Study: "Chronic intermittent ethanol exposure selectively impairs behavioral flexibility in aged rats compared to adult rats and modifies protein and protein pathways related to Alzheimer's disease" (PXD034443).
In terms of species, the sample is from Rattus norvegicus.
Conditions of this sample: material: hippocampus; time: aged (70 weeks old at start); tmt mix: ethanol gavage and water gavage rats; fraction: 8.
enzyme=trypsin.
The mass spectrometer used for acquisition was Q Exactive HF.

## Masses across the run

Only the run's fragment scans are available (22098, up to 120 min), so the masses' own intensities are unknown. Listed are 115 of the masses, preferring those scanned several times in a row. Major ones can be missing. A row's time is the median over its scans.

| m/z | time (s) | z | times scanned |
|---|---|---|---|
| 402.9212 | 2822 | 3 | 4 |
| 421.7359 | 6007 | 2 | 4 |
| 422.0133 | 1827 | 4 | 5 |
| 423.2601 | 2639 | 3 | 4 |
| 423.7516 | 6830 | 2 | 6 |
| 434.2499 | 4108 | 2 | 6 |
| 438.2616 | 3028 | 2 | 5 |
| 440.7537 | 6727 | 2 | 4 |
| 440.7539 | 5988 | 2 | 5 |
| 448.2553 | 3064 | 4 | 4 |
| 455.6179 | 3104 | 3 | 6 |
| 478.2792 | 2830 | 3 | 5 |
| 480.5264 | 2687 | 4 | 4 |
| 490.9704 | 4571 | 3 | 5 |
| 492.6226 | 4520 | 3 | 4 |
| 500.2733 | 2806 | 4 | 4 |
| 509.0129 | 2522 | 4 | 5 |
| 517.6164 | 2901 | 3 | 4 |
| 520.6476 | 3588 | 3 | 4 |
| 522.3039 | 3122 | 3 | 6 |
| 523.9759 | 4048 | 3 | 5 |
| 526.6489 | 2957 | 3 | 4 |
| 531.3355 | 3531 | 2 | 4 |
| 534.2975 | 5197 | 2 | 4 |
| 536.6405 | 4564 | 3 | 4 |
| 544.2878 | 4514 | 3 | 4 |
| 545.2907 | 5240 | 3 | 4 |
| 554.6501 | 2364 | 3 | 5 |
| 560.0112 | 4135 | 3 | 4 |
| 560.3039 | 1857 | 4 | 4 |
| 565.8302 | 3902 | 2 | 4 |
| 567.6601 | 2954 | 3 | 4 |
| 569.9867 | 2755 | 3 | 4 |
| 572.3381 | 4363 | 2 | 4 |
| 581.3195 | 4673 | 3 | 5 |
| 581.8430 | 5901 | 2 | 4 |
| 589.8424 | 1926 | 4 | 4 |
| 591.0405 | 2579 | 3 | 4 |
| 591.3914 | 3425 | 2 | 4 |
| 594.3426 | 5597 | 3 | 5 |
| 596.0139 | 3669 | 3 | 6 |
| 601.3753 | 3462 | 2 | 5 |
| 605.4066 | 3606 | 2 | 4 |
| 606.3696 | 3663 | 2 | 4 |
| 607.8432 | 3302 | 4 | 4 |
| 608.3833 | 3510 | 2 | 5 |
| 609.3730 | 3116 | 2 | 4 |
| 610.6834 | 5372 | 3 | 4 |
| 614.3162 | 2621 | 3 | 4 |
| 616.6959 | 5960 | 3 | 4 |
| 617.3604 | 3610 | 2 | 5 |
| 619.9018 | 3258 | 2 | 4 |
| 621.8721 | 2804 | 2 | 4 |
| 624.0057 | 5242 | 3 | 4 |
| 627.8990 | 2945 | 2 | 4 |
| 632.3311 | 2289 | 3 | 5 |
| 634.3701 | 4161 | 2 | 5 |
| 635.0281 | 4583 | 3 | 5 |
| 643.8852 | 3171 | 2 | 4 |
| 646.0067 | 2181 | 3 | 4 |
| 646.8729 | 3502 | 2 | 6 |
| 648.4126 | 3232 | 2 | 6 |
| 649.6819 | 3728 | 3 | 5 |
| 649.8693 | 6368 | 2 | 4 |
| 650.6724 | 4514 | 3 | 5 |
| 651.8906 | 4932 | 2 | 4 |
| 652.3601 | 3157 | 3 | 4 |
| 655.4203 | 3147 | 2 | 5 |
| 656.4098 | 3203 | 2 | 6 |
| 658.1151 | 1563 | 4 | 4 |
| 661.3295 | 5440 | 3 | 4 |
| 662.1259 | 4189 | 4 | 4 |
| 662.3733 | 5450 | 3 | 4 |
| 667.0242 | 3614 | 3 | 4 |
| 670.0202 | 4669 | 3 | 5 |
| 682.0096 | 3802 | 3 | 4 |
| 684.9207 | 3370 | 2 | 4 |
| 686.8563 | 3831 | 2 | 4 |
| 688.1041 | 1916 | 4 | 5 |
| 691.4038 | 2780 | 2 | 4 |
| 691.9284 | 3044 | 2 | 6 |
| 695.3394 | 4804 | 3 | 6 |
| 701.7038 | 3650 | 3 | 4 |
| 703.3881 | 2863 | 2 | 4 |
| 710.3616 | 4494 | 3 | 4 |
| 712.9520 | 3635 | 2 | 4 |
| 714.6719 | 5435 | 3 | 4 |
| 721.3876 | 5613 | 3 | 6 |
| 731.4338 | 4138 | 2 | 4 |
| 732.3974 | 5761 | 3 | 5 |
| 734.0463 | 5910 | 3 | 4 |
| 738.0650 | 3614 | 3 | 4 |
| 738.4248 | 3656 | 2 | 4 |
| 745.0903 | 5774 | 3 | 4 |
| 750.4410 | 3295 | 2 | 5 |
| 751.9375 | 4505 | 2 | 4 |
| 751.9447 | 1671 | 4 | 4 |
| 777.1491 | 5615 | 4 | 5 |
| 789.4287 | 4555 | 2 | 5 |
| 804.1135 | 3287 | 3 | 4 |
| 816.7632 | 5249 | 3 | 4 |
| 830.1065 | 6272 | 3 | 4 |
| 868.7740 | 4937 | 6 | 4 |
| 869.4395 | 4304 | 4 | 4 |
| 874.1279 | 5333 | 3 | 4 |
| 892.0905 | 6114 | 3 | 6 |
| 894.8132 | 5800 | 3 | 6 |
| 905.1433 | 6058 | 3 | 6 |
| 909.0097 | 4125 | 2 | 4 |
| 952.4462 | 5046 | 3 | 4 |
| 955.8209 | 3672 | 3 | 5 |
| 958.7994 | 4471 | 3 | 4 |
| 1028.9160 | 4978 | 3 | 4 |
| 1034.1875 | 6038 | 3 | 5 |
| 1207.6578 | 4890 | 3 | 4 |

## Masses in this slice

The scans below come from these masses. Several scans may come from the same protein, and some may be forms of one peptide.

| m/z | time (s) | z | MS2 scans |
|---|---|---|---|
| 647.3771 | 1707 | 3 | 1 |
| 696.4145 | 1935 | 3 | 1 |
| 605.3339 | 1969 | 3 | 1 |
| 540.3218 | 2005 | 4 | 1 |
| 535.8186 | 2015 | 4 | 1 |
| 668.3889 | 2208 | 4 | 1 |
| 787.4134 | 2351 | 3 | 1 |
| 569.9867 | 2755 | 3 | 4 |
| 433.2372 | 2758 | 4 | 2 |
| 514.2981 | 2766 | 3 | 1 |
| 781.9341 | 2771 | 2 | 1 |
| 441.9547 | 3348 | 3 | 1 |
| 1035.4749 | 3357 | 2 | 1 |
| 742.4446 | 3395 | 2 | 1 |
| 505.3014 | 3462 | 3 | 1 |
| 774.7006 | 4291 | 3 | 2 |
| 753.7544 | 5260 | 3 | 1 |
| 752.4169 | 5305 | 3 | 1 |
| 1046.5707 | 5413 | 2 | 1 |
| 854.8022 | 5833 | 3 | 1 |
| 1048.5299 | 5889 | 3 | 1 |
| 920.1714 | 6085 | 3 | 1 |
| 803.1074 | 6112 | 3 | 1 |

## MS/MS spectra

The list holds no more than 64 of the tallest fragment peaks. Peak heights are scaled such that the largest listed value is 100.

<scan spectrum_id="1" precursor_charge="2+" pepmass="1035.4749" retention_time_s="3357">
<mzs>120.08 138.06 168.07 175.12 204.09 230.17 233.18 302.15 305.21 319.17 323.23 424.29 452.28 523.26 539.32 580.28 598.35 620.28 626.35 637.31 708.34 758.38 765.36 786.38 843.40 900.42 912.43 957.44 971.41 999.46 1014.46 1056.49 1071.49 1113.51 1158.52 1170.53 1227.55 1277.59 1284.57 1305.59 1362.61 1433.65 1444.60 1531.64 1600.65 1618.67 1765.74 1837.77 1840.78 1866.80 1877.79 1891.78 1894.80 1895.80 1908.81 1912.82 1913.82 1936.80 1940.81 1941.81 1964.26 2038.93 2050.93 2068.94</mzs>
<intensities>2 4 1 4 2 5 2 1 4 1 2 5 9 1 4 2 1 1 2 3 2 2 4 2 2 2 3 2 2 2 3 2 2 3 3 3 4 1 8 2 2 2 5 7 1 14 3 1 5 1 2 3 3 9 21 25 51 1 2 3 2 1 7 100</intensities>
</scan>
Candidate: [TMTpro]-FSSC[Carbamidomethyl]GGGGGSFGAGGGFGSR, 0.99
Source protein: Keratin, type II cytoskeletal 1 (KRT1, P04264, Homo sapiens) (or a close relative), a common contaminant
Labelled peaks: 1618.67 y19 | 452.28 b1 | 1284.57 y16 | 1531.64 y18 | 1444.60 y17 | 424.29 a1 | 305.21 whole tag | 765.36 y9 | 539.32 b2 | 1227.55 y15 | 175.12 y1 | 637.31 y7 | 1170.53 y14 | 912.43 y10 | 1158.52 b10 | 1113.51 y13 | 1014.46 b8 | 1056.49 y12 | 626.35 b3 | 786.38 b4 | 957.44 b7 | 1305.59 b11 | 843.40 b5 | 1433.65 b13 | 1362.61 b12 | 758.38 a4 | 900.42 b6 | 1071.49 b9 | 580.28 y6 | 999.46 y11 | 120.08 imm(F) | 708.34 y8 | 1600.65 y19-H2O | 620.28 y7-NH3 | 523.26 y5 | 302.15 y3-NH3 | 319.17 y3 | 1277.59 a11 | 598.35 a3

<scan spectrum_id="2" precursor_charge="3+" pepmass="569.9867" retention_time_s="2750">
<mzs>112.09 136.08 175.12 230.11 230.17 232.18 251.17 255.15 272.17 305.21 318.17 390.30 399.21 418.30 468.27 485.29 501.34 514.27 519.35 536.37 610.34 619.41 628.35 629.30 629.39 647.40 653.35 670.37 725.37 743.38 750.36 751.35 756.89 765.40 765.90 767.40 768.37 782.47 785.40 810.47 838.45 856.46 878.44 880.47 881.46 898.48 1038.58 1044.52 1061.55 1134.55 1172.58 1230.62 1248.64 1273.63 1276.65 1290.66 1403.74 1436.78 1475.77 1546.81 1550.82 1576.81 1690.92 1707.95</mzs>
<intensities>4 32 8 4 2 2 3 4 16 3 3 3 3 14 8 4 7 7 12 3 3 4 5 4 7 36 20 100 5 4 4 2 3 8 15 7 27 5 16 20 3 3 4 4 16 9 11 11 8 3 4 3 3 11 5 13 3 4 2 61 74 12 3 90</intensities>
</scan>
Candidate: [TMTpro]-LTQYIDGQGRPR, 0.99
Source protein: Calcium/calmodulin-dependent protein kinase type II subunit beta (Camk2b, P08413) (or a close relative)
Labelled peaks: 670.37 y6 | 1707.95 p | 647.40 b3 | 136.08 imm(Y) | 768.37 y7-NH3 | 653.35 y6-NH3 | 810.47 b4 | 785.40 y7 | 272.17 y2 | 881.46 y8-NH3 | 418.30 b1 | 1290.66 y11 | 519.35 b2 | 1273.63 y11-NH3 | 1044.52 y9-NH3 | 1038.58 b6 | 898.48 y8 | 468.27 y4-NH3 | 175.12 y1 | 1061.55 y9 | 501.34 b2-H2O | 629.39 b3-H2O | 767.40 y7-H2O | 782.47 a4 | 1172.58 y10-NH3 | 619.41 a3 | 230.11 internal TQ | 255.15 y2-NH3 | 880.47 y8-H2O | 485.29 y4 | 112.09 imm(R-NH3) | 1436.78 b10 | 399.21 internal GQGR | 390.30 a1 | 305.21 whole tag

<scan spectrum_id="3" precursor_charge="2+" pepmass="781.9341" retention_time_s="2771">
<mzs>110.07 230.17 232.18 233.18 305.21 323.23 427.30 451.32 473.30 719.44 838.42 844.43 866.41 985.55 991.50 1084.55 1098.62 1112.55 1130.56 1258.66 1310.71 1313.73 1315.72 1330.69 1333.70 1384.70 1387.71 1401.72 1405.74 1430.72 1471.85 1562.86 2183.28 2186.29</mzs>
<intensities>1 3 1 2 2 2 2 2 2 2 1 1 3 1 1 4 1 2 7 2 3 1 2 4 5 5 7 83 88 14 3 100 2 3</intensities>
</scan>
Candidate: unknown

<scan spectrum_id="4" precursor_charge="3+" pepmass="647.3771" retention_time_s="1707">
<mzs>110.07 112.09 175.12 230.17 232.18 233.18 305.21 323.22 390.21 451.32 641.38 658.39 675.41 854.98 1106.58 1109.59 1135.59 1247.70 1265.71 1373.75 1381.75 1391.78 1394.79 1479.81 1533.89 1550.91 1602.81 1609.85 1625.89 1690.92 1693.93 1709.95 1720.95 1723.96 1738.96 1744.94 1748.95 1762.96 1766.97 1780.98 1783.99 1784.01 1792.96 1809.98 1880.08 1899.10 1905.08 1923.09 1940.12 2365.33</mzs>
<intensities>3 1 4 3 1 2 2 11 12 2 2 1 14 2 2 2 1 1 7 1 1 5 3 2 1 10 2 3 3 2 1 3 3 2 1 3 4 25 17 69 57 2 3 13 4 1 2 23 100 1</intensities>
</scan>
Candidate: [TMTpro]-RVDQLK[TMTpro]SDQSR, 0.90
Source protein: Keratin, type II cytoskeletal 1 (KRT1, P04264, Homo sapiens) (or a close relative), a common contaminant
Labelled peaks: 1940.12 p | 675.41 b3 | 390.21 y3 | 1550.91 b8 | 1265.71 y8 | 175.12 y1 | 641.38 p-H2O+++ | 305.21 whole tag | 1479.81 y10 | 1533.89 b8-NH3 | 658.39 b3-NH3 | 112.09 imm(R-NH3) | 1247.70 y8-H2O

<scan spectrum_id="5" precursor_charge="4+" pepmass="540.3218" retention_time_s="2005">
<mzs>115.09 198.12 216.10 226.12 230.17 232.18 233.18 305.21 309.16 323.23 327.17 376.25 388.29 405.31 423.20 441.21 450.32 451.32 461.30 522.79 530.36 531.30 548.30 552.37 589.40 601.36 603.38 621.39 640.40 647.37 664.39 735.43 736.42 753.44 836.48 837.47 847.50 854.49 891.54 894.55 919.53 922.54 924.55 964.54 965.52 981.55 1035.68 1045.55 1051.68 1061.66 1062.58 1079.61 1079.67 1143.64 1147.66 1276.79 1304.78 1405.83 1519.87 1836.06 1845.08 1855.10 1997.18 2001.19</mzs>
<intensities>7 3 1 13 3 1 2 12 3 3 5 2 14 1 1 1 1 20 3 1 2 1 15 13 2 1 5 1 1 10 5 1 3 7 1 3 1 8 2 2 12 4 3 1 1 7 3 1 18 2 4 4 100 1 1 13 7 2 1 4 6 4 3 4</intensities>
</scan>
Candidate: [TMTpro]-ADGVK[TMTpro]PQTNSTK[TMTpro], 0.99
Source protein: Calcium/calmodulin-dependent protein kinase type II subunit beta (Camk2b, P08413)
Labelled peaks: 1079.67 b5 | 451.32 y1 | 1051.68 a5 | 548.30 b3 | 552.37 y2 | 226.12 internal PQ | 1276.79 a7 | 305.21 whole tag | 647.37 b4 | 854.49 y5 | 1304.78 b7 | 753.44 y4 | 327.17 internal PQT | 1079.61 y7 | 1062.58 y7-NH3 | 837.47 y5-NH3 | 198.12 internal PQ-CO | 309.16 internal PQT-H2O | 736.42 y4-NH3 | 376.25 b1 | 530.36 internal K[TMTpro]P | 589.40 internal GVK[TMTpro] | 1061.66 b5-H2O | 1405.83 b8 | 441.21 internal PQTN | 965.52 y6-NH3 | 1519.87 b9 | 836.48 y5-H2O | 531.30 y7-H2O++ | 735.43 y4-H2O | 216.10 internal TN | 964.54 y6-H2O | 621.39 y3-H2O

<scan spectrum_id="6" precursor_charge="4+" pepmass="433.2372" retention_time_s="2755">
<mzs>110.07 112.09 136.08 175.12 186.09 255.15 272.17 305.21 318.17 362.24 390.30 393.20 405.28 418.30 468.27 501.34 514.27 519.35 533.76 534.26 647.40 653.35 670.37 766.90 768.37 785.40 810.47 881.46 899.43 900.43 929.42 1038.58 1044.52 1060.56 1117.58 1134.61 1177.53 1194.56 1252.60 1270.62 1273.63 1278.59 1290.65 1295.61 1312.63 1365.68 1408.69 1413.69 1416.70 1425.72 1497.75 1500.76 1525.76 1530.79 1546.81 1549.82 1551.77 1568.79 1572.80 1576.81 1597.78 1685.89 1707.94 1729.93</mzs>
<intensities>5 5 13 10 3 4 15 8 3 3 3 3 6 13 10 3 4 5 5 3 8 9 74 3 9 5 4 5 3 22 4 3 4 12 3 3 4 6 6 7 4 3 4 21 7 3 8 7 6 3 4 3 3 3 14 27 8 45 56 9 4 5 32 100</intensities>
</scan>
Candidate: not identified

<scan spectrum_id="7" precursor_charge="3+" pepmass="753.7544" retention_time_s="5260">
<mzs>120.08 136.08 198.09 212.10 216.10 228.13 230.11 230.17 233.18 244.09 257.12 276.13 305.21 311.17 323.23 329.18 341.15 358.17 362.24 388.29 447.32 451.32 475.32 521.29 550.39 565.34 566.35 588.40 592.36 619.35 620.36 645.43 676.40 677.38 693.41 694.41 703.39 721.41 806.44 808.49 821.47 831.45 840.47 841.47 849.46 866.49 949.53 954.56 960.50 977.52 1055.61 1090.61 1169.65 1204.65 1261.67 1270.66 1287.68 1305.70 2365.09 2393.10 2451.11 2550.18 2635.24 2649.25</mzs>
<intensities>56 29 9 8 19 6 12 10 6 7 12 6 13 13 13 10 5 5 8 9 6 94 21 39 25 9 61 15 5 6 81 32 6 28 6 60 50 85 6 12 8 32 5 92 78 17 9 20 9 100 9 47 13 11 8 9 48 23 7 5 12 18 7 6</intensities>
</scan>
Candidate: [TMTpro]-TDVTQQLNTLFQDK[TMTpro], 0.99
Source protein: Apolipoprotein A-IV (Apoa4, P02651)
Labelled peaks: 977.52 b6 | 451.32 y1 | 841.47 y4 | 721.41 b4 | 620.36 b3 | 849.46 b5 | 566.35 y2 | 694.41 y3 | 120.08 imm(F) | 703.39 b4-H2O | 1287.68 b9-H2O | 1090.61 b7 | 521.29 b2 | 831.45 b5-H2O | 677.38 y3-NH3 | 1305.70 b9 | 954.56 y5 | 216.10 internal NT | 311.17 internal VTQ-H2O | 1169.65 y7 | 305.21 whole tag | 257.12 internal QQ | 230.11 internal TQ | 1204.65 b8 | 329.18 internal VTQ | 1055.61 y6 | 198.09 internal NT-H2O | 960.50 b6-NH3 | 949.53 a6 | 821.47 a5 | 212.10 internal TQ-H2O | 244.09 internal QD | 228.13 internal LN | 276.13 internal FQ | 676.40 y3-H2O | 693.41 a4 | 358.17 internal TQQ | 592.36 a3

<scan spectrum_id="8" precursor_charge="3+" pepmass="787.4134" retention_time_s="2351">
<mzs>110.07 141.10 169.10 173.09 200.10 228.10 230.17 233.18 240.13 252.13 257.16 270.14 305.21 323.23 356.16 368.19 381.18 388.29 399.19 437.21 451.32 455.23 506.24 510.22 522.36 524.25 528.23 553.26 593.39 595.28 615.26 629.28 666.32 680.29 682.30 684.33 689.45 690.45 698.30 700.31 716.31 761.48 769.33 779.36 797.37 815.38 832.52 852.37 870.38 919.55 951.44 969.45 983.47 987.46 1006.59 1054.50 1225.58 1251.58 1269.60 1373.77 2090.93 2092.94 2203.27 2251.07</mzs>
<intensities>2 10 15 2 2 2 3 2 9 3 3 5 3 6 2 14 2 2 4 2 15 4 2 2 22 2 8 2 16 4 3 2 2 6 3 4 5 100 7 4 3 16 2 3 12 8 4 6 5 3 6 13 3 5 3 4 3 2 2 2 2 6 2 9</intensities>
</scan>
Candidate: ATPATEESTVPAAQSSAAPAAK[TMTpro], 0.99
Source protein: CaM kinase-like vesicle-associated protein (Camkv, Q63092)
Labelled peaks: 690.45 y4 | 522.36 y2 | 593.39 y3 | 761.48 y5 | 169.10 internal PA | 451.32 y1 | 368.19 internal PAAQ | 969.45 b10-H2O | 141.10 internal PA-CO | 240.13 internal PAA | 528.23 internal PATEE | 987.46 b10 | 270.14 b3 | 870.38 b9-H2O | 399.19 internal PATE | 832.52 y6 | 455.23 internal PAAQS | 700.31 b7 | 615.26 internal PATEES | 1006.59 y8 | 919.55 y7 | 252.13 b3-H2O | 305.21 whole tag | 682.30 b7-H2O | 200.10 internal AQ | 553.26 b6-H2O | 769.33 b8-H2O | 1373.77 y12 | 173.09 b2

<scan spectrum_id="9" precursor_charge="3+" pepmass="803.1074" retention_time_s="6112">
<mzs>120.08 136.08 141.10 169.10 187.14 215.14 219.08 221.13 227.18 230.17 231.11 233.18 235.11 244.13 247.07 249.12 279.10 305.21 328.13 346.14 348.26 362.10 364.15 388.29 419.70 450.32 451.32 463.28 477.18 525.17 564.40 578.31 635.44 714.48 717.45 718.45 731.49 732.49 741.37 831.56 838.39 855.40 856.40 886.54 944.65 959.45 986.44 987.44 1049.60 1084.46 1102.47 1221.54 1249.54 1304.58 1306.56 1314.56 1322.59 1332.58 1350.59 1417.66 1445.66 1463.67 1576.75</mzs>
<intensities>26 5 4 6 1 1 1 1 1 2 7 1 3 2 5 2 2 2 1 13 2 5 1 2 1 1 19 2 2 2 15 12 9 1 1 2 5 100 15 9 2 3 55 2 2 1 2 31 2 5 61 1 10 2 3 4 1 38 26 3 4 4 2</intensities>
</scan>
Candidate: [TMTpro]-GTDYDMDFTLLVPALK[TMTpro], 0.99
Source protein: Nucleotidyltransferase MB21D2 (Mb21d2, D4ACS3)
Labelled peaks: 732.49 y4 | 1102.47 b7 | 856.40 b5 | 1332.58 b9-H2O | 987.44 b6 | 1350.59 b9 | 120.08 imm(F) | 451.32 y1 | 741.37 b4 | 564.40 y2 | 346.14 internal DFT-H2O | 578.31 b3 | 1249.54 b8 | 635.44 y3 | 831.56 y5 | 231.11 internal FT-H2O | 169.10 internal PA | 362.10 internal DMD | 247.07 internal DM | 1084.46 b7-H2O | 136.08 imm(Y) | 1445.66 b10-H2O | 1463.67 b10 | 141.10 internal PA-CO | 305.21 whole tag | 1576.75 b11 | 944.65 y6 | 463.28 b2 | 279.10 internal DY | 249.12 internal FT | 838.39 b5-H2O | 525.17 internal DYDM | 1322.59 a9 | 714.48 y4-H2O | 215.14 internal TL | 364.15 internal DFT | 1221.54 a8 | 227.18 internal LL | 187.14 internal TL-CO | 221.13 internal FT-CO | 219.08 internal DM-CO | 959.45 a6

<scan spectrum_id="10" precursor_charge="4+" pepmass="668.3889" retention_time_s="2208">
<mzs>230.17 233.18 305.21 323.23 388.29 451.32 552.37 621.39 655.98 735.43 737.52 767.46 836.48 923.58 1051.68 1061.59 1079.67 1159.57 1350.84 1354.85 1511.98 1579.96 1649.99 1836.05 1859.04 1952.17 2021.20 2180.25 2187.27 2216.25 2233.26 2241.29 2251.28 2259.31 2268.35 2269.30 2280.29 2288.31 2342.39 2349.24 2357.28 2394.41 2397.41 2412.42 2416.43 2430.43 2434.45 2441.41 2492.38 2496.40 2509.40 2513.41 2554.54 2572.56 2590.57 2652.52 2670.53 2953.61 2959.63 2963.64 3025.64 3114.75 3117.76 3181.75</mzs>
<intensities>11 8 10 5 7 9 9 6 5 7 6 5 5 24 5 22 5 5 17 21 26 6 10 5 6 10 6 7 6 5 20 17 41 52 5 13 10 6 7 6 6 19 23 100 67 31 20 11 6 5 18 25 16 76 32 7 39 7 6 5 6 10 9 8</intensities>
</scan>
Candidate: [TMTpro]-K[TMTpro]ADGVK[TMTpro]PQTNS[Phospho]TK[TMTpro], 0.95
Source protein: Calcium/calmodulin-dependent protein kinase type II subunit beta (Camk2b, P08413)
Labelled peaks: 2670.53 p | 1511.98 b6 | 923.58 b3 | 1061.59 y7-H3PO4 | 1649.99 y10-H3PO4 | 305.21 whole tag | 1952.17 b10 | 451.32 y1 | 552.37 y2 | 735.43 y4-H3PO4 | 2021.20 b11-H3PO4 | 737.52 b1 | 621.39 y3-H3PO4 | 1079.67 b5 | 1051.68 a5 | 1159.57 y7 | 836.48 y5-H3PO4 | 1836.05 y12-H3PO4

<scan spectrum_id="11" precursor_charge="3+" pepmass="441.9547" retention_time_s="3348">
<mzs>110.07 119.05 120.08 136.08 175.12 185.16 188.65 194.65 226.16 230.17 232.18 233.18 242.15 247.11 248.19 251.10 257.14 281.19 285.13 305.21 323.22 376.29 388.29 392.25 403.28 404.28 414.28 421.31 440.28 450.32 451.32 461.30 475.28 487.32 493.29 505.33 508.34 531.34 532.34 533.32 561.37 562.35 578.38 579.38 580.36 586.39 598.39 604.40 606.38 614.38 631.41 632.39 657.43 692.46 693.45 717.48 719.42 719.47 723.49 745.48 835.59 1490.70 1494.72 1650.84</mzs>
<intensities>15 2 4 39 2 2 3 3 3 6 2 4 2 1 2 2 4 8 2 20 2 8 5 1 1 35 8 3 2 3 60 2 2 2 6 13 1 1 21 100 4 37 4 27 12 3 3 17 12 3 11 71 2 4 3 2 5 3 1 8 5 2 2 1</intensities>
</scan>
Candidate: [TMTpro]-VGAVLEK[TMTpro], 0.95
Source protein: Mitochondrial import receptor subunit TOM40B (Tomm40l, A4F267)
Labelled peaks: 451.32 y1 | 562.35 y2-H2O | 404.28 b1 | 532.34 b3 | 305.21 whole tag | 580.36 y2 | 631.41 b4 | 376.29 a1 | 226.16 y1++ | 693.45 y3 | 461.30 b2

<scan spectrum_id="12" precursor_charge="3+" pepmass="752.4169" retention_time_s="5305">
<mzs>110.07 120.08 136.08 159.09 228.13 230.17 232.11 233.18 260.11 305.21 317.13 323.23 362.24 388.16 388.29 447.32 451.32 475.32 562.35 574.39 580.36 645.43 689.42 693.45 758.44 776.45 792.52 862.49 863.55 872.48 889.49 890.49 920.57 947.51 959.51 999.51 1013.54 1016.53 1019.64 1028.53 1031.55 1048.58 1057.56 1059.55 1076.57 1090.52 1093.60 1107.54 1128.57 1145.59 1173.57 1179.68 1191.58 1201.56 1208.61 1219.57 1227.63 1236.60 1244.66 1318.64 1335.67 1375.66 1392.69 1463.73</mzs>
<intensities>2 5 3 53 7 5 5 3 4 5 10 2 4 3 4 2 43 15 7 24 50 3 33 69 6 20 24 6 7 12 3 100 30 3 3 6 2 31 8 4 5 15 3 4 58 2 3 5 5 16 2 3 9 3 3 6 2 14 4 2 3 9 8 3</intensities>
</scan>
Compared with scan 11, this peptide measures about 931.39 Da heavier. Recurring here: scan 11's y1, y2 and y3. Shifted by that mass: scan 11's b1 to 1335.67 (b9 here), b2 to 1392.69 (b10 here), b3 to 1463.73 (b11 here).
Candidate: [TMTpro]-GLVDSNWC[Carbamidomethyl]VGAVLEK[TMTpro], 0.99
Source protein: Mitochondrial import receptor subunit TOM40B (Tomm40l, A4F267)
Labelled peaks: 890.49 b6 | 693.45 y3 | 1076.57 b7 | 159.09 imm(W) | 580.36 y2 | 451.32 y1 | 689.42 b4 | 920.57 y6 | 792.52 y4 | 574.39 b3 | 776.45 b5 | 475.32 b2 | 1048.58 a7 | 1236.60 b8 | 872.48 b6-H2O | 317.13 internal C[Carbamidomethyl]VG | 1375.66 b10-NH3 | 1019.64 y7 | 1392.69 b10 | 863.55 y5 | 562.35 y2-H2O | 228.13 internal VGA | 758.44 b5-H2O | 862.49 a6 | 1219.57 b8-NH3 | 305.21 whole tag | 232.11 internal C[Carbamidomethyl]V-CO | 260.11 internal C[Carbamidomethyl]V | 1059.55 b7-NH3 | 362.24 b1 | 1208.61 a8 | 388.16 internal SNW | 947.51 y14++ | 1463.73 b11 | 1335.67 b9 | 1179.68 y8 | 1318.64 b9-NH3 | 447.32 a2

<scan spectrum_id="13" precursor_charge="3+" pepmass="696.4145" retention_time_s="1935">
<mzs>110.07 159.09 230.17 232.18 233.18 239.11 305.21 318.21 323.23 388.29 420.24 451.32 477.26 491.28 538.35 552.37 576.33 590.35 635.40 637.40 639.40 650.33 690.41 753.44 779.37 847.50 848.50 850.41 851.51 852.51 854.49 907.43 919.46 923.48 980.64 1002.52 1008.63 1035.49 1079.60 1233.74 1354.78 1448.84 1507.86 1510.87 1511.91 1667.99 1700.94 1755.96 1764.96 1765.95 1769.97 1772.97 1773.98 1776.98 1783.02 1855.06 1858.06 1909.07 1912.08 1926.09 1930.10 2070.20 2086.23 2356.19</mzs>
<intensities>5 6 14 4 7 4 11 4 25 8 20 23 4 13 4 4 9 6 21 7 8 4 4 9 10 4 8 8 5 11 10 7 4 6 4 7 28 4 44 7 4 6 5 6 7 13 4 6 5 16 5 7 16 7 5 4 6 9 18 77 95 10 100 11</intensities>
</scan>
Relative to scan 5, this peptide measures about 71.04 Da lighter. Recurring here: scan 5's y1, y2, y4, y5 and y7. Shifted by that mass: scan 5's b3 to 477.26 (b2 here), b4 to 576.33 (b3 here), b5 to 1008.63 (b4 here), b7 to 1233.74 (b6 here), b9 to 1448.84 (b8 here).
Candidate: [TMTpro]-DGVK[TMTpro]PQTNSTK[TMTpro], 0.99
Source protein: Calcium/calmodulin-dependent protein kinase type II subunit beta (Camk2b, P08413)
Labelled peaks: 1079.60 y7 | 1008.63 b4 | 451.32 y1 | 420.24 b1 | 1667.99 y10 | 305.21 whole tag | 854.49 y5 | 753.44 y4 | 576.33 b3 | 639.40 y3 | 1511.91 y8 | 1233.74 b6 | 1448.84 b8 | 552.37 y2 | 980.64 a4 | 477.26 b2 | 690.41 p-H2O+++

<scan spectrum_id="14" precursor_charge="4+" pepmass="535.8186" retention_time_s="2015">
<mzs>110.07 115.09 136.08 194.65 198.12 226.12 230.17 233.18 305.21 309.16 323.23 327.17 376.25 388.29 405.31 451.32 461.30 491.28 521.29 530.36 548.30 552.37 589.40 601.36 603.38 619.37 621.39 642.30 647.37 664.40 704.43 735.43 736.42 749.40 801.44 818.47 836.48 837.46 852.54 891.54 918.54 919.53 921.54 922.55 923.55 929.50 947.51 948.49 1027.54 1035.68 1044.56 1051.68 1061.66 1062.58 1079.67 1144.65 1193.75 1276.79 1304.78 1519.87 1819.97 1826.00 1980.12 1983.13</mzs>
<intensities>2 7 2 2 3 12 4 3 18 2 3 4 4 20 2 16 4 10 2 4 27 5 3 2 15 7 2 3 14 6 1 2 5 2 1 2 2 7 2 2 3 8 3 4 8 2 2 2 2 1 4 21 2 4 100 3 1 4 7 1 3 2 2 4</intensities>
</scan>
Against scan 5, this peptide measures about 18.01 Da lighter. The peaks in common include scan 5's b1, b3, b4, b5, b7, b9, y1 and y2. Shifted by that mass: scan 5's y4 to 735.43, y5 to 836.48.
Candidate: [TMTpro]-ADGVK[TMTpro]PQTNS[Dehydrated]TK[TMTpro], 0.80; else [TMTpro]-ADGVK[TMTpro]PQT[Dehydrated]NSTK[TMTpro], 0.10
The doubt is over which residue is modified.
Source protein: Calcium/calmodulin-dependent protein kinase type II subunit beta (Camk2b, P08413)
Labelled peaks (first sequence): 1079.67 b5 | 548.30 b3 | 1051.68 a5 | 305.21 whole tag | 451.32 y1 | 603.38 y3-H2O | 647.37 b4 | 226.12 internal PQ | 491.28 b2 | 1304.78 b7 | 619.37 a4 | 552.37 y2 | 1044.56 y7-NH3 | 376.25 b1 | 530.36 internal K[TMTpro]P | 1276.79 a7 | 327.17 internal PQT | 198.12 internal PQ-CO | 589.40 internal GVK[TMTpro] | 947.51 y6-NH3 | 1061.66 b5-H2O | 735.43 y4 | 836.48 y5 | 309.16 internal PQT-H2O | 818.47 y5-H2O | 621.39 y3 | 1519.87 b9 | 704.43 internal DGVK[TMTpro]

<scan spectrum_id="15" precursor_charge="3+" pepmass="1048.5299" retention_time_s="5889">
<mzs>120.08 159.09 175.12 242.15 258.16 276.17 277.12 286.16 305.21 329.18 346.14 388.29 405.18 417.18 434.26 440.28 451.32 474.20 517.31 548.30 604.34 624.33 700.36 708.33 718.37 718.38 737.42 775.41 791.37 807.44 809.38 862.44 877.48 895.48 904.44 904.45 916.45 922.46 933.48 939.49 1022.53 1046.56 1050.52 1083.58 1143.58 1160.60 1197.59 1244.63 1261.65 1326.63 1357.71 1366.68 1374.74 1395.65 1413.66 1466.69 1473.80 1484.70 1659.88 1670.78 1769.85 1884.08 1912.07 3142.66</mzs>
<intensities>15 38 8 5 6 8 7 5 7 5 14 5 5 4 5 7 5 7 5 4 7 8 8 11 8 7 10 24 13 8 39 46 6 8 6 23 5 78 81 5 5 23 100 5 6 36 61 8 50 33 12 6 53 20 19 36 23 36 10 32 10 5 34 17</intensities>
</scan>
Candidate: [TMTpro]-ENC[Carbamidomethyl]TLQFESAWVLTNIASGNSLQTR, 0.99
Source protein: Importin subunit alpha-5 (Kpna1, P83953)
Labelled peaks: 1050.52 b6 | 933.48 y9 | 922.46 b5 | 1197.59 b7 | 1374.74 y13 | 1261.65 y12 | 862.44 y8 | 809.38 b4 | 159.09 imm(W) | 1466.69 b10-H2O | 1160.60 y11 | 1484.70 b10 | 1326.63 b8 | 1670.78 b11 | 775.41 y7 | 904.45 b5-H2O | 1046.56 y10 | 1473.80 y14 | 1395.65 b9-H2O | 1413.66 b9 | 120.08 imm(F) | 791.37 b4-H2O | 1357.71 y13-NH3 | 708.33 b3 | 1769.85 b12 | 1659.88 y15 | 276.17 y2 | 175.12 y1 | 1244.63 y12-NH3 | 277.12 internal FE | 718.38 y6 | 474.20 internal ESAW | 305.21 whole tag | 604.34 y5 | 258.16 internal WV-CO | 1143.58 y11-NH3 | 286.16 internal WV | 434.26 b1 | 329.18 internal LTN | 242.15 internal LQ | 1022.53 a6 | 916.45 y9-NH3 | 405.18 internal QFE | 517.31 y4 | 548.30 b2

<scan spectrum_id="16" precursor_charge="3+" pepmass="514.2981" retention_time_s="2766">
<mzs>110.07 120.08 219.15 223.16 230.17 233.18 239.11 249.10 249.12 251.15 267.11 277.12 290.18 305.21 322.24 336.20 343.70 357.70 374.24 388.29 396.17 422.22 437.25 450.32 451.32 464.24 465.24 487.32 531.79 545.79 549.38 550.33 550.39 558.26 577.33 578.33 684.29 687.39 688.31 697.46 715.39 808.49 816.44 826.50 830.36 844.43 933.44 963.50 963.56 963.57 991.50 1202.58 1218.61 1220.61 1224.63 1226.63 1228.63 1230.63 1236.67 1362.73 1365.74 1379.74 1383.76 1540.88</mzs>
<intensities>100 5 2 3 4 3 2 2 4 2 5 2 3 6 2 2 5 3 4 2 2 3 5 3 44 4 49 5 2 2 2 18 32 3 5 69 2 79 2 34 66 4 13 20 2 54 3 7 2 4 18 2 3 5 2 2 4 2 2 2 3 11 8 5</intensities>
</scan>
Candidate: [TMTpro]-C[Carbamidomethyl]LHEFVK[TMTpro], 0.99
Source protein: Endophilin-B2 (Sh3glb2, Q5PPJ9)
Labelled peaks: 110.07 imm(H) | 687.39 a3 | 578.33 b2 | 715.39 b3 | 844.43 b4 | 465.24 b1 | 451.32 y1 | 697.46 y3 | 550.39 y2 | 826.50 y4 | 991.50 b5 | 550.33 a2 | 816.44 a4 | 963.50 a5 | 305.21 whole tag | 120.08 imm(F) | 1540.88 p | 267.11 internal HE | 437.25 a1 | 808.49 y4-H2O | 249.12 internal EF-CO | 223.16 internal LH-CO | 963.56 y5 | 251.15 internal LH | 239.11 internal HE-CO | 249.10 internal HE-H2O | 277.12 internal EF | 545.79 b6++

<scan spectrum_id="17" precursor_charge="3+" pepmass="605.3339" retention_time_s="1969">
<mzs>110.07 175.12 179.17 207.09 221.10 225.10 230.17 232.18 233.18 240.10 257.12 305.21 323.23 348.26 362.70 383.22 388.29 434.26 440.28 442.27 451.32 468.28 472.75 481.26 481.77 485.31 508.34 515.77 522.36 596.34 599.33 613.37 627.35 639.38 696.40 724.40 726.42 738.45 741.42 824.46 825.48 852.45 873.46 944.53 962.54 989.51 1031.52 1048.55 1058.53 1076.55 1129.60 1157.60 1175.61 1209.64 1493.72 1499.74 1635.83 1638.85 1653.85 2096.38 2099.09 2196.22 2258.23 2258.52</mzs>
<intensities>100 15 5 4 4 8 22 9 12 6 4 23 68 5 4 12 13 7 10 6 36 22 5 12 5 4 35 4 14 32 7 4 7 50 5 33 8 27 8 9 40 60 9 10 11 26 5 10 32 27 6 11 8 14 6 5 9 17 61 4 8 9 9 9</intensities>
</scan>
Candidate: [TMTpro]-YQQQHSVMGK[TMTpro], 0.99
Source protein: Peroxisomal biogenesis factor 19 (Pex19, Q9QYU1)
Labelled peaks: 110.07 imm(H) | 852.45 b4 | 639.38 y3 | 825.48 y5 | 451.32 y1 | 508.34 y2 | 724.40 b3 | 596.34 b2 | 1058.53 b6-H2O | 738.45 y4 | 1076.55 b6 | 989.51 b5 | 305.21 whole tag | 468.28 b1 | 1157.60 b7-H2O | 962.54 y6 | 1048.55 a6 | 944.53 y6-H2O | 440.28 a1 | 824.46 a4 | 1175.61 b7 | 225.10 internal HS | 599.33 p-H2O+++ | 481.77 y6++ | 696.40 a3 | 207.09 internal HS-H2O | 257.12 internal QQ

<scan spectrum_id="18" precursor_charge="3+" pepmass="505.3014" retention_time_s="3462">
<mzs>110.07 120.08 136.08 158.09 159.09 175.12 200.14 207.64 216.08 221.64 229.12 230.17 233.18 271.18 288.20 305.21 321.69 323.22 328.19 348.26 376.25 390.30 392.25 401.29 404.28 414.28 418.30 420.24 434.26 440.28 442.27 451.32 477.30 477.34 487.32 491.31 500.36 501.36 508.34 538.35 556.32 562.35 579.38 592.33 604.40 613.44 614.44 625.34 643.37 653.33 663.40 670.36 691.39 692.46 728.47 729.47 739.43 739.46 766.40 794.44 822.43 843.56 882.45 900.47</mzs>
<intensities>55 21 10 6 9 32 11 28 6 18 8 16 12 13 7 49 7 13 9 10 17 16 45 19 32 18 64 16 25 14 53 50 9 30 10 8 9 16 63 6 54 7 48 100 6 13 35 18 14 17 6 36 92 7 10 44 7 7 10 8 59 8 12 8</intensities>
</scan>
Candidate: [TMTpro]-ATDVMIAGK[TMTpro], 0.99
Source protein: Adenosylhomocysteinase (Ahcy, P10760)
Labelled peaks: 592.33 b3 | 691.39 b4 | 508.34 y2 | 822.43 b5 | 451.32 y1 | 305.21 whole tag | 579.38 y3 | 376.25 b1 | 348.26 a1 | 477.30 b2 | 794.44 a5 | 491.31 y2-NH3 | 562.35 y3-NH3 | 692.46 y4 | 663.40 a4

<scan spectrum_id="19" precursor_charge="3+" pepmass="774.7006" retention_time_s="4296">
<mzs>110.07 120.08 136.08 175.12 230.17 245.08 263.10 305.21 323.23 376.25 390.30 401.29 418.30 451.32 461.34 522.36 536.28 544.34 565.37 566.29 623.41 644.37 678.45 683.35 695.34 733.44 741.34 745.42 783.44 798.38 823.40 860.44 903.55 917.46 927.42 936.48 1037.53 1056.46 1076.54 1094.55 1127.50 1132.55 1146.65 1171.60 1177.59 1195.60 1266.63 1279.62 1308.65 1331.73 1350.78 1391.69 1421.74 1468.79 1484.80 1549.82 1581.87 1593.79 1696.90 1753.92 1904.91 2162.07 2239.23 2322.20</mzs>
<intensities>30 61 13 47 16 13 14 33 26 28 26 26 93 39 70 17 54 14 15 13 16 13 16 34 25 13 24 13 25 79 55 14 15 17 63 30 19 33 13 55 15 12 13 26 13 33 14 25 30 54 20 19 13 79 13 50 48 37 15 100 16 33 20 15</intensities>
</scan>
Candidate: [TMTpro]-AC[Carbamidomethyl]FDEEATGTIQEDYLR, 0.99
Source protein: Myosin regulatory light chain 12B (Myl12b, P18666)
Labelled peaks: 798.38 b4 | 927.42 b5 | 120.08 imm(F) | 823.40 y6 | 1094.55 y9 | 536.28 b2 | 175.12 y1 | 683.35 b3 | 1195.60 y10 | 305.21 whole tag | 1056.46 b6 | 936.48 y7 | 376.25 b1 | 695.34 y5 | 1037.53 y8 | 1127.50 b7 | 1266.63 y11 | 566.29 y4 | 1177.59 y10-H2O | 136.08 imm(Y) | 1076.54 y9-H2O

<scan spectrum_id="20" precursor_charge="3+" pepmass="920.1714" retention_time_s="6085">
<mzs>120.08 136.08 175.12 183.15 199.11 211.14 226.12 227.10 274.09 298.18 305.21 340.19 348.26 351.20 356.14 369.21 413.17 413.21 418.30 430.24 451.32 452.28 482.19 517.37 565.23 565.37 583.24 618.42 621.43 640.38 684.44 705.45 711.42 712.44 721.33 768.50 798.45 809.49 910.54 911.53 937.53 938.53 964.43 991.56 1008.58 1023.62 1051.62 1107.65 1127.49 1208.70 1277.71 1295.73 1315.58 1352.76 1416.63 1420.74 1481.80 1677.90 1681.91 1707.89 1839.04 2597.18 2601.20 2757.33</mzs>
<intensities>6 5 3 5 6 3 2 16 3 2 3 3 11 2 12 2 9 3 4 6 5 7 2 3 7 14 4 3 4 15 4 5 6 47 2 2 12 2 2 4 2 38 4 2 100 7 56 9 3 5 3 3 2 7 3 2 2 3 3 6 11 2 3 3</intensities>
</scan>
Candidate: [TMTpro]-FLFPELPEEGSTVPLSAPLPTGR, 0.99
Source protein: Alsin (Als2, P0C5Y8)
Labelled peaks: 1008.58 y10 | 1051.62 b6 | 712.44 b3 | 938.53 b5 | 227.10 internal PE | 640.38 y6 | 565.37 b2 | 356.14 internal PEE | 798.45 y8 | 1107.65 y11 | 413.17 internal PEEG | 1023.62 a6 | 1352.76 y14 | 452.28 b1 | 711.42 y7 | 199.11 internal PT | 430.24 y4 | 1707.89 y17 | 120.08 imm(F) | 1208.70 y12 | 183.15 internal LP-CO | 684.44 a3 | 911.53 y9 | 211.14 internal LP | 1295.73 y13 | 413.21 y4-NH3 | 1277.71 b8 | 175.12 y1 | 340.19 internal PEL | 305.21 whole tag | 991.56 y10-NH3 | 910.54 a5 | 298.18 internal TVP | 1481.80 y15 | 809.49 b4

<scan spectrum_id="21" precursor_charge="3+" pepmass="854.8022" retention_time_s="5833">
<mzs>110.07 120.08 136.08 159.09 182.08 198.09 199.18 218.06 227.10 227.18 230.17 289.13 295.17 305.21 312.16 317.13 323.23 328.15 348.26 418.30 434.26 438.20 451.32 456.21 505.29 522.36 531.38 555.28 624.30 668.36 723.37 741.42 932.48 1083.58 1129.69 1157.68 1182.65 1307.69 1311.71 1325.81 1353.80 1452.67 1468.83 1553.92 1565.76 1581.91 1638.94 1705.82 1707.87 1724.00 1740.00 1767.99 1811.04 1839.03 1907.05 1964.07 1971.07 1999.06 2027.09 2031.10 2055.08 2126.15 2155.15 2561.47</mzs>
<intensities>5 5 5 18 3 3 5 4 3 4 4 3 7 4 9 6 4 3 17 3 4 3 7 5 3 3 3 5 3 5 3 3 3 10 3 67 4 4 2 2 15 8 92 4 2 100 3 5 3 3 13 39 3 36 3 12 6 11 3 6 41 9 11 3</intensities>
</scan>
Candidate: [TMTpro]-EAYGK[TMTpro]PVDIWAC[Carbamidomethyl]GVILY, 0.99
Source protein: Calcium/calmodulin-dependent protein kinase type II subunit beta (Camk2b, P08413)
Labelled peaks: 1581.91 b9 | 1468.83 b8 | 1157.68 b5 | 1767.99 b10 | 1839.03 b11 | 159.09 imm(W) | 1353.80 b7 | 1740.00 a10 | 1999.06 b12 | 2155.15 b14 | 312.16 internal PVD | 295.17 y2 | 1971.07 a12 | 317.13 internal C[Carbamidomethyl]GV | 136.08 imm(Y) | 199.18 internal IL-CO | 668.36 b3 | 1182.65 b16-NH3++ | 305.21 whole tag | 227.18 internal IL | 434.26 b1 | 218.06 internal C[Carbamidomethyl]G | 1553.92 a9 | 505.29 b2 | 182.08 y1 | 1811.04 a11 | 1129.69 a5 | 1325.81 a7

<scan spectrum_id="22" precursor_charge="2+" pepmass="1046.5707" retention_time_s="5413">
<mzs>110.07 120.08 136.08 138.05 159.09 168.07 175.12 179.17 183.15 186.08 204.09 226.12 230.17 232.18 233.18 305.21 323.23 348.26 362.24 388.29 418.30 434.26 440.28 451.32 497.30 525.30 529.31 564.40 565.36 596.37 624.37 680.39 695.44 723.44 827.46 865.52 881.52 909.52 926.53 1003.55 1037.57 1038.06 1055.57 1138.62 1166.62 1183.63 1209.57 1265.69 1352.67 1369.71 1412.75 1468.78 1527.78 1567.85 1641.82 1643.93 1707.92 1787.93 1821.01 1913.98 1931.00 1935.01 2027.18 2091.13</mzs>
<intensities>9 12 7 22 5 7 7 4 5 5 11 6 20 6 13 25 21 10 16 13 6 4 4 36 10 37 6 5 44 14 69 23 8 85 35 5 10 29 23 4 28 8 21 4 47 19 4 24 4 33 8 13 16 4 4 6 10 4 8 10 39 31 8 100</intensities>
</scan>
Candidate: [TMTpro]-GYVVWQEVFDNK[TMTpro], 0.99
Source protein: Beta-hexosaminidase subunit alpha (Hexa, Q641X3)
Labelled peaks: 723.44 b4 | 624.37 b3 | 1166.62 b7 | 565.36 y2 | 525.30 b2 | 451.32 y1 | 827.46 y4 | 1369.71 y8 | 909.52 b5 | 1037.57 b6 | 305.21 whole tag | 1265.69 b8 | 680.39 y3 | 926.53 y5 | 1055.57 y6 | 1183.63 y7 | 362.24 b1 | 1527.78 b10 | 596.37 a3 | 1468.78 y9 | 120.08 imm(F) | 497.30 a2 | 881.52 a5 | 1412.75 b9 | 695.44 a4 | 1038.06 p-NH3++ | 136.08 imm(Y) | 159.09 imm(W) | 1641.82 b11 | 1567.85 y10 | 1352.67 y8-NH3 | 1138.62 a7

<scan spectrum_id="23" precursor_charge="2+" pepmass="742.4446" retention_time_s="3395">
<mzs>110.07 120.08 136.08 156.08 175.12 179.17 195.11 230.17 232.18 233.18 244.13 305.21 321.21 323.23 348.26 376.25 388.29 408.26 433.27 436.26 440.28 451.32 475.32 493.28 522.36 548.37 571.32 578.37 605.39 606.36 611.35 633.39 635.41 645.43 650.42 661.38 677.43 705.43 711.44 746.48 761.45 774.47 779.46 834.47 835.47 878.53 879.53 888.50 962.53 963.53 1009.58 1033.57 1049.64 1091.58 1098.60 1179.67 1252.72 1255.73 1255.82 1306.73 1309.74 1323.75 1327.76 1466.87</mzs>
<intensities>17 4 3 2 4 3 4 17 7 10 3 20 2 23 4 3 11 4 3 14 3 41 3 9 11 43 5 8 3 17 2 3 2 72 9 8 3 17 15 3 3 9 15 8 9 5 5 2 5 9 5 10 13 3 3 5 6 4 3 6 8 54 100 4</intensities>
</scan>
Candidate: [TMTpro]-MGLVEQAK[TMTpro], 0.99
Source protein: Calcium/calmodulin-dependent protein kinase type II subunit beta (Camk2b, P08413)
Labelled peaks: 451.32 y1 | 305.21 whole tag | 705.43 b4 | 606.36 b3 | 779.46 y4 | 436.26 b1 | 522.36 y2 | 1033.57 b7 | 650.42 y3 | 493.28 b2 | 578.37 a3 | 834.47 b5 | 962.53 b6 | 878.53 y5 | 408.26 a1 | 761.45 y4-H2O | 677.43 a4 | 633.39 y3-NH3

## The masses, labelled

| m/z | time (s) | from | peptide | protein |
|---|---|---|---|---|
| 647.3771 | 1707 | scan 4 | [TMTpro]-RVDQLK[TMTpro]SDQSR | KRT1 of Homo sapiens (or a close relative), a contaminant |
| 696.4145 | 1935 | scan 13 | [TMTpro]-DGVK[TMTpro]PQTNSTK[TMTpro] | Camk2b |
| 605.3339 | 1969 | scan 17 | [TMTpro]-YQQQHSVMGK[TMTpro] | Pex19 |
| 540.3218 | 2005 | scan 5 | [TMTpro]-ADGVK[TMTpro]PQTNSTK[TMTpro] | Camk2b |
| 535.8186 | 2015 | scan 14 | [TMTpro]-ADGVK[TMTpro]PQTNS[Dehydrated]TK[TMTpro] (site uncertain) | Camk2b |
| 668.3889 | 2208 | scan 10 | [TMTpro]-K[TMTpro]ADGVK[TMTpro]PQTNS[Phospho]TK[TMTpro] | Camk2b |
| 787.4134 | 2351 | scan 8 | ATPATEESTVPAAQSSAAPAAK[TMTpro] | Camkv |
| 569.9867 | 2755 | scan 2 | [TMTpro]-LTQYIDGQGRPR | Camk2b (or a close relative) |
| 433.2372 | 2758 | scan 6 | unassigned | - |
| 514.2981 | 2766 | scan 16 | [TMTpro]-C[Carbamidomethyl]LHEFVK[TMTpro] | Sh3glb2 |
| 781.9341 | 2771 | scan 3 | unassigned | - |
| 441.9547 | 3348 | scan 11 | [TMTpro]-VGAVLEK[TMTpro] | Tomm40l |
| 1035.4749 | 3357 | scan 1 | [TMTpro]-FSSC[Carbamidomethyl]GGGGGSFGAGGGFGSR | KRT1 of Homo sapiens (or a close relative), a contaminant |
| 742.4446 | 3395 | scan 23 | [TMTpro]-MGLVEQAK[TMTpro] | Camk2b |
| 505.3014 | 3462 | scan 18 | [TMTpro]-ATDVMIAGK[TMTpro] | Ahcy |
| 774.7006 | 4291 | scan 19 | [TMTpro]-AC[Carbamidomethyl]FDEEATGTIQEDYLR | Myl12b |
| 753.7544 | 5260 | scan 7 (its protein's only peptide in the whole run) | [TMTpro]-TDVTQQLNTLFQDK[TMTpro] | Apoa4 (rests on one peptide) |
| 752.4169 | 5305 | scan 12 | [TMTpro]-GLVDSNWC[Carbamidomethyl]VGAVLEK[TMTpro] | Tomm40l |
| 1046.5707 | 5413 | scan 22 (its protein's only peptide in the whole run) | [TMTpro]-GYVVWQEVFDNK[TMTpro] | Hexa (rests on one peptide) |
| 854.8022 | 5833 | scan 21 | [TMTpro]-EAYGK[TMTpro]PVDIWAC[Carbamidomethyl]GVILY | Camk2b |
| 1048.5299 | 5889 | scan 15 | [TMTpro]-ENC[Carbamidomethyl]TLQFESAWVLTNIASGNSLQTR | Kpna1 |
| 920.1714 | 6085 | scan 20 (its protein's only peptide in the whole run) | [TMTpro]-FLFPELPEEGSTVPLSAPLPTGR | Als2 (rests on one peptide) |
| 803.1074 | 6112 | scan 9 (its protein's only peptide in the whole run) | [TMTpro]-GTDYDMDFTLLVPALK[TMTpro] | Mb21d2 (rests on one peptide) |

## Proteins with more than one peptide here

- Scans 1 and 4: 2 peptides of Keratin, type II cytoskeletal 1 (KRT1, P04264, Homo sapiens), a common contaminant. These scans cover residues 46-65 and 241-251 of its 644 residues.
- Scans 2, 5, 10, 13, 14, 21 and 23: 6 peptides of Calcium/calmodulin-dependent protein kinase type II subunit beta (Camk2b, P08413). These scans cover residues 189-205, 335-342, 348-360 and 498-509 of its 542 residues. 1 of the peptides could also come from a close relative.
- Scans 11 and 12: 2 peptides of Mitochondrial import receptor subunit TOM40B (Tomm40l, A4F267). These scans cover residues 263-277 of its 308 residues.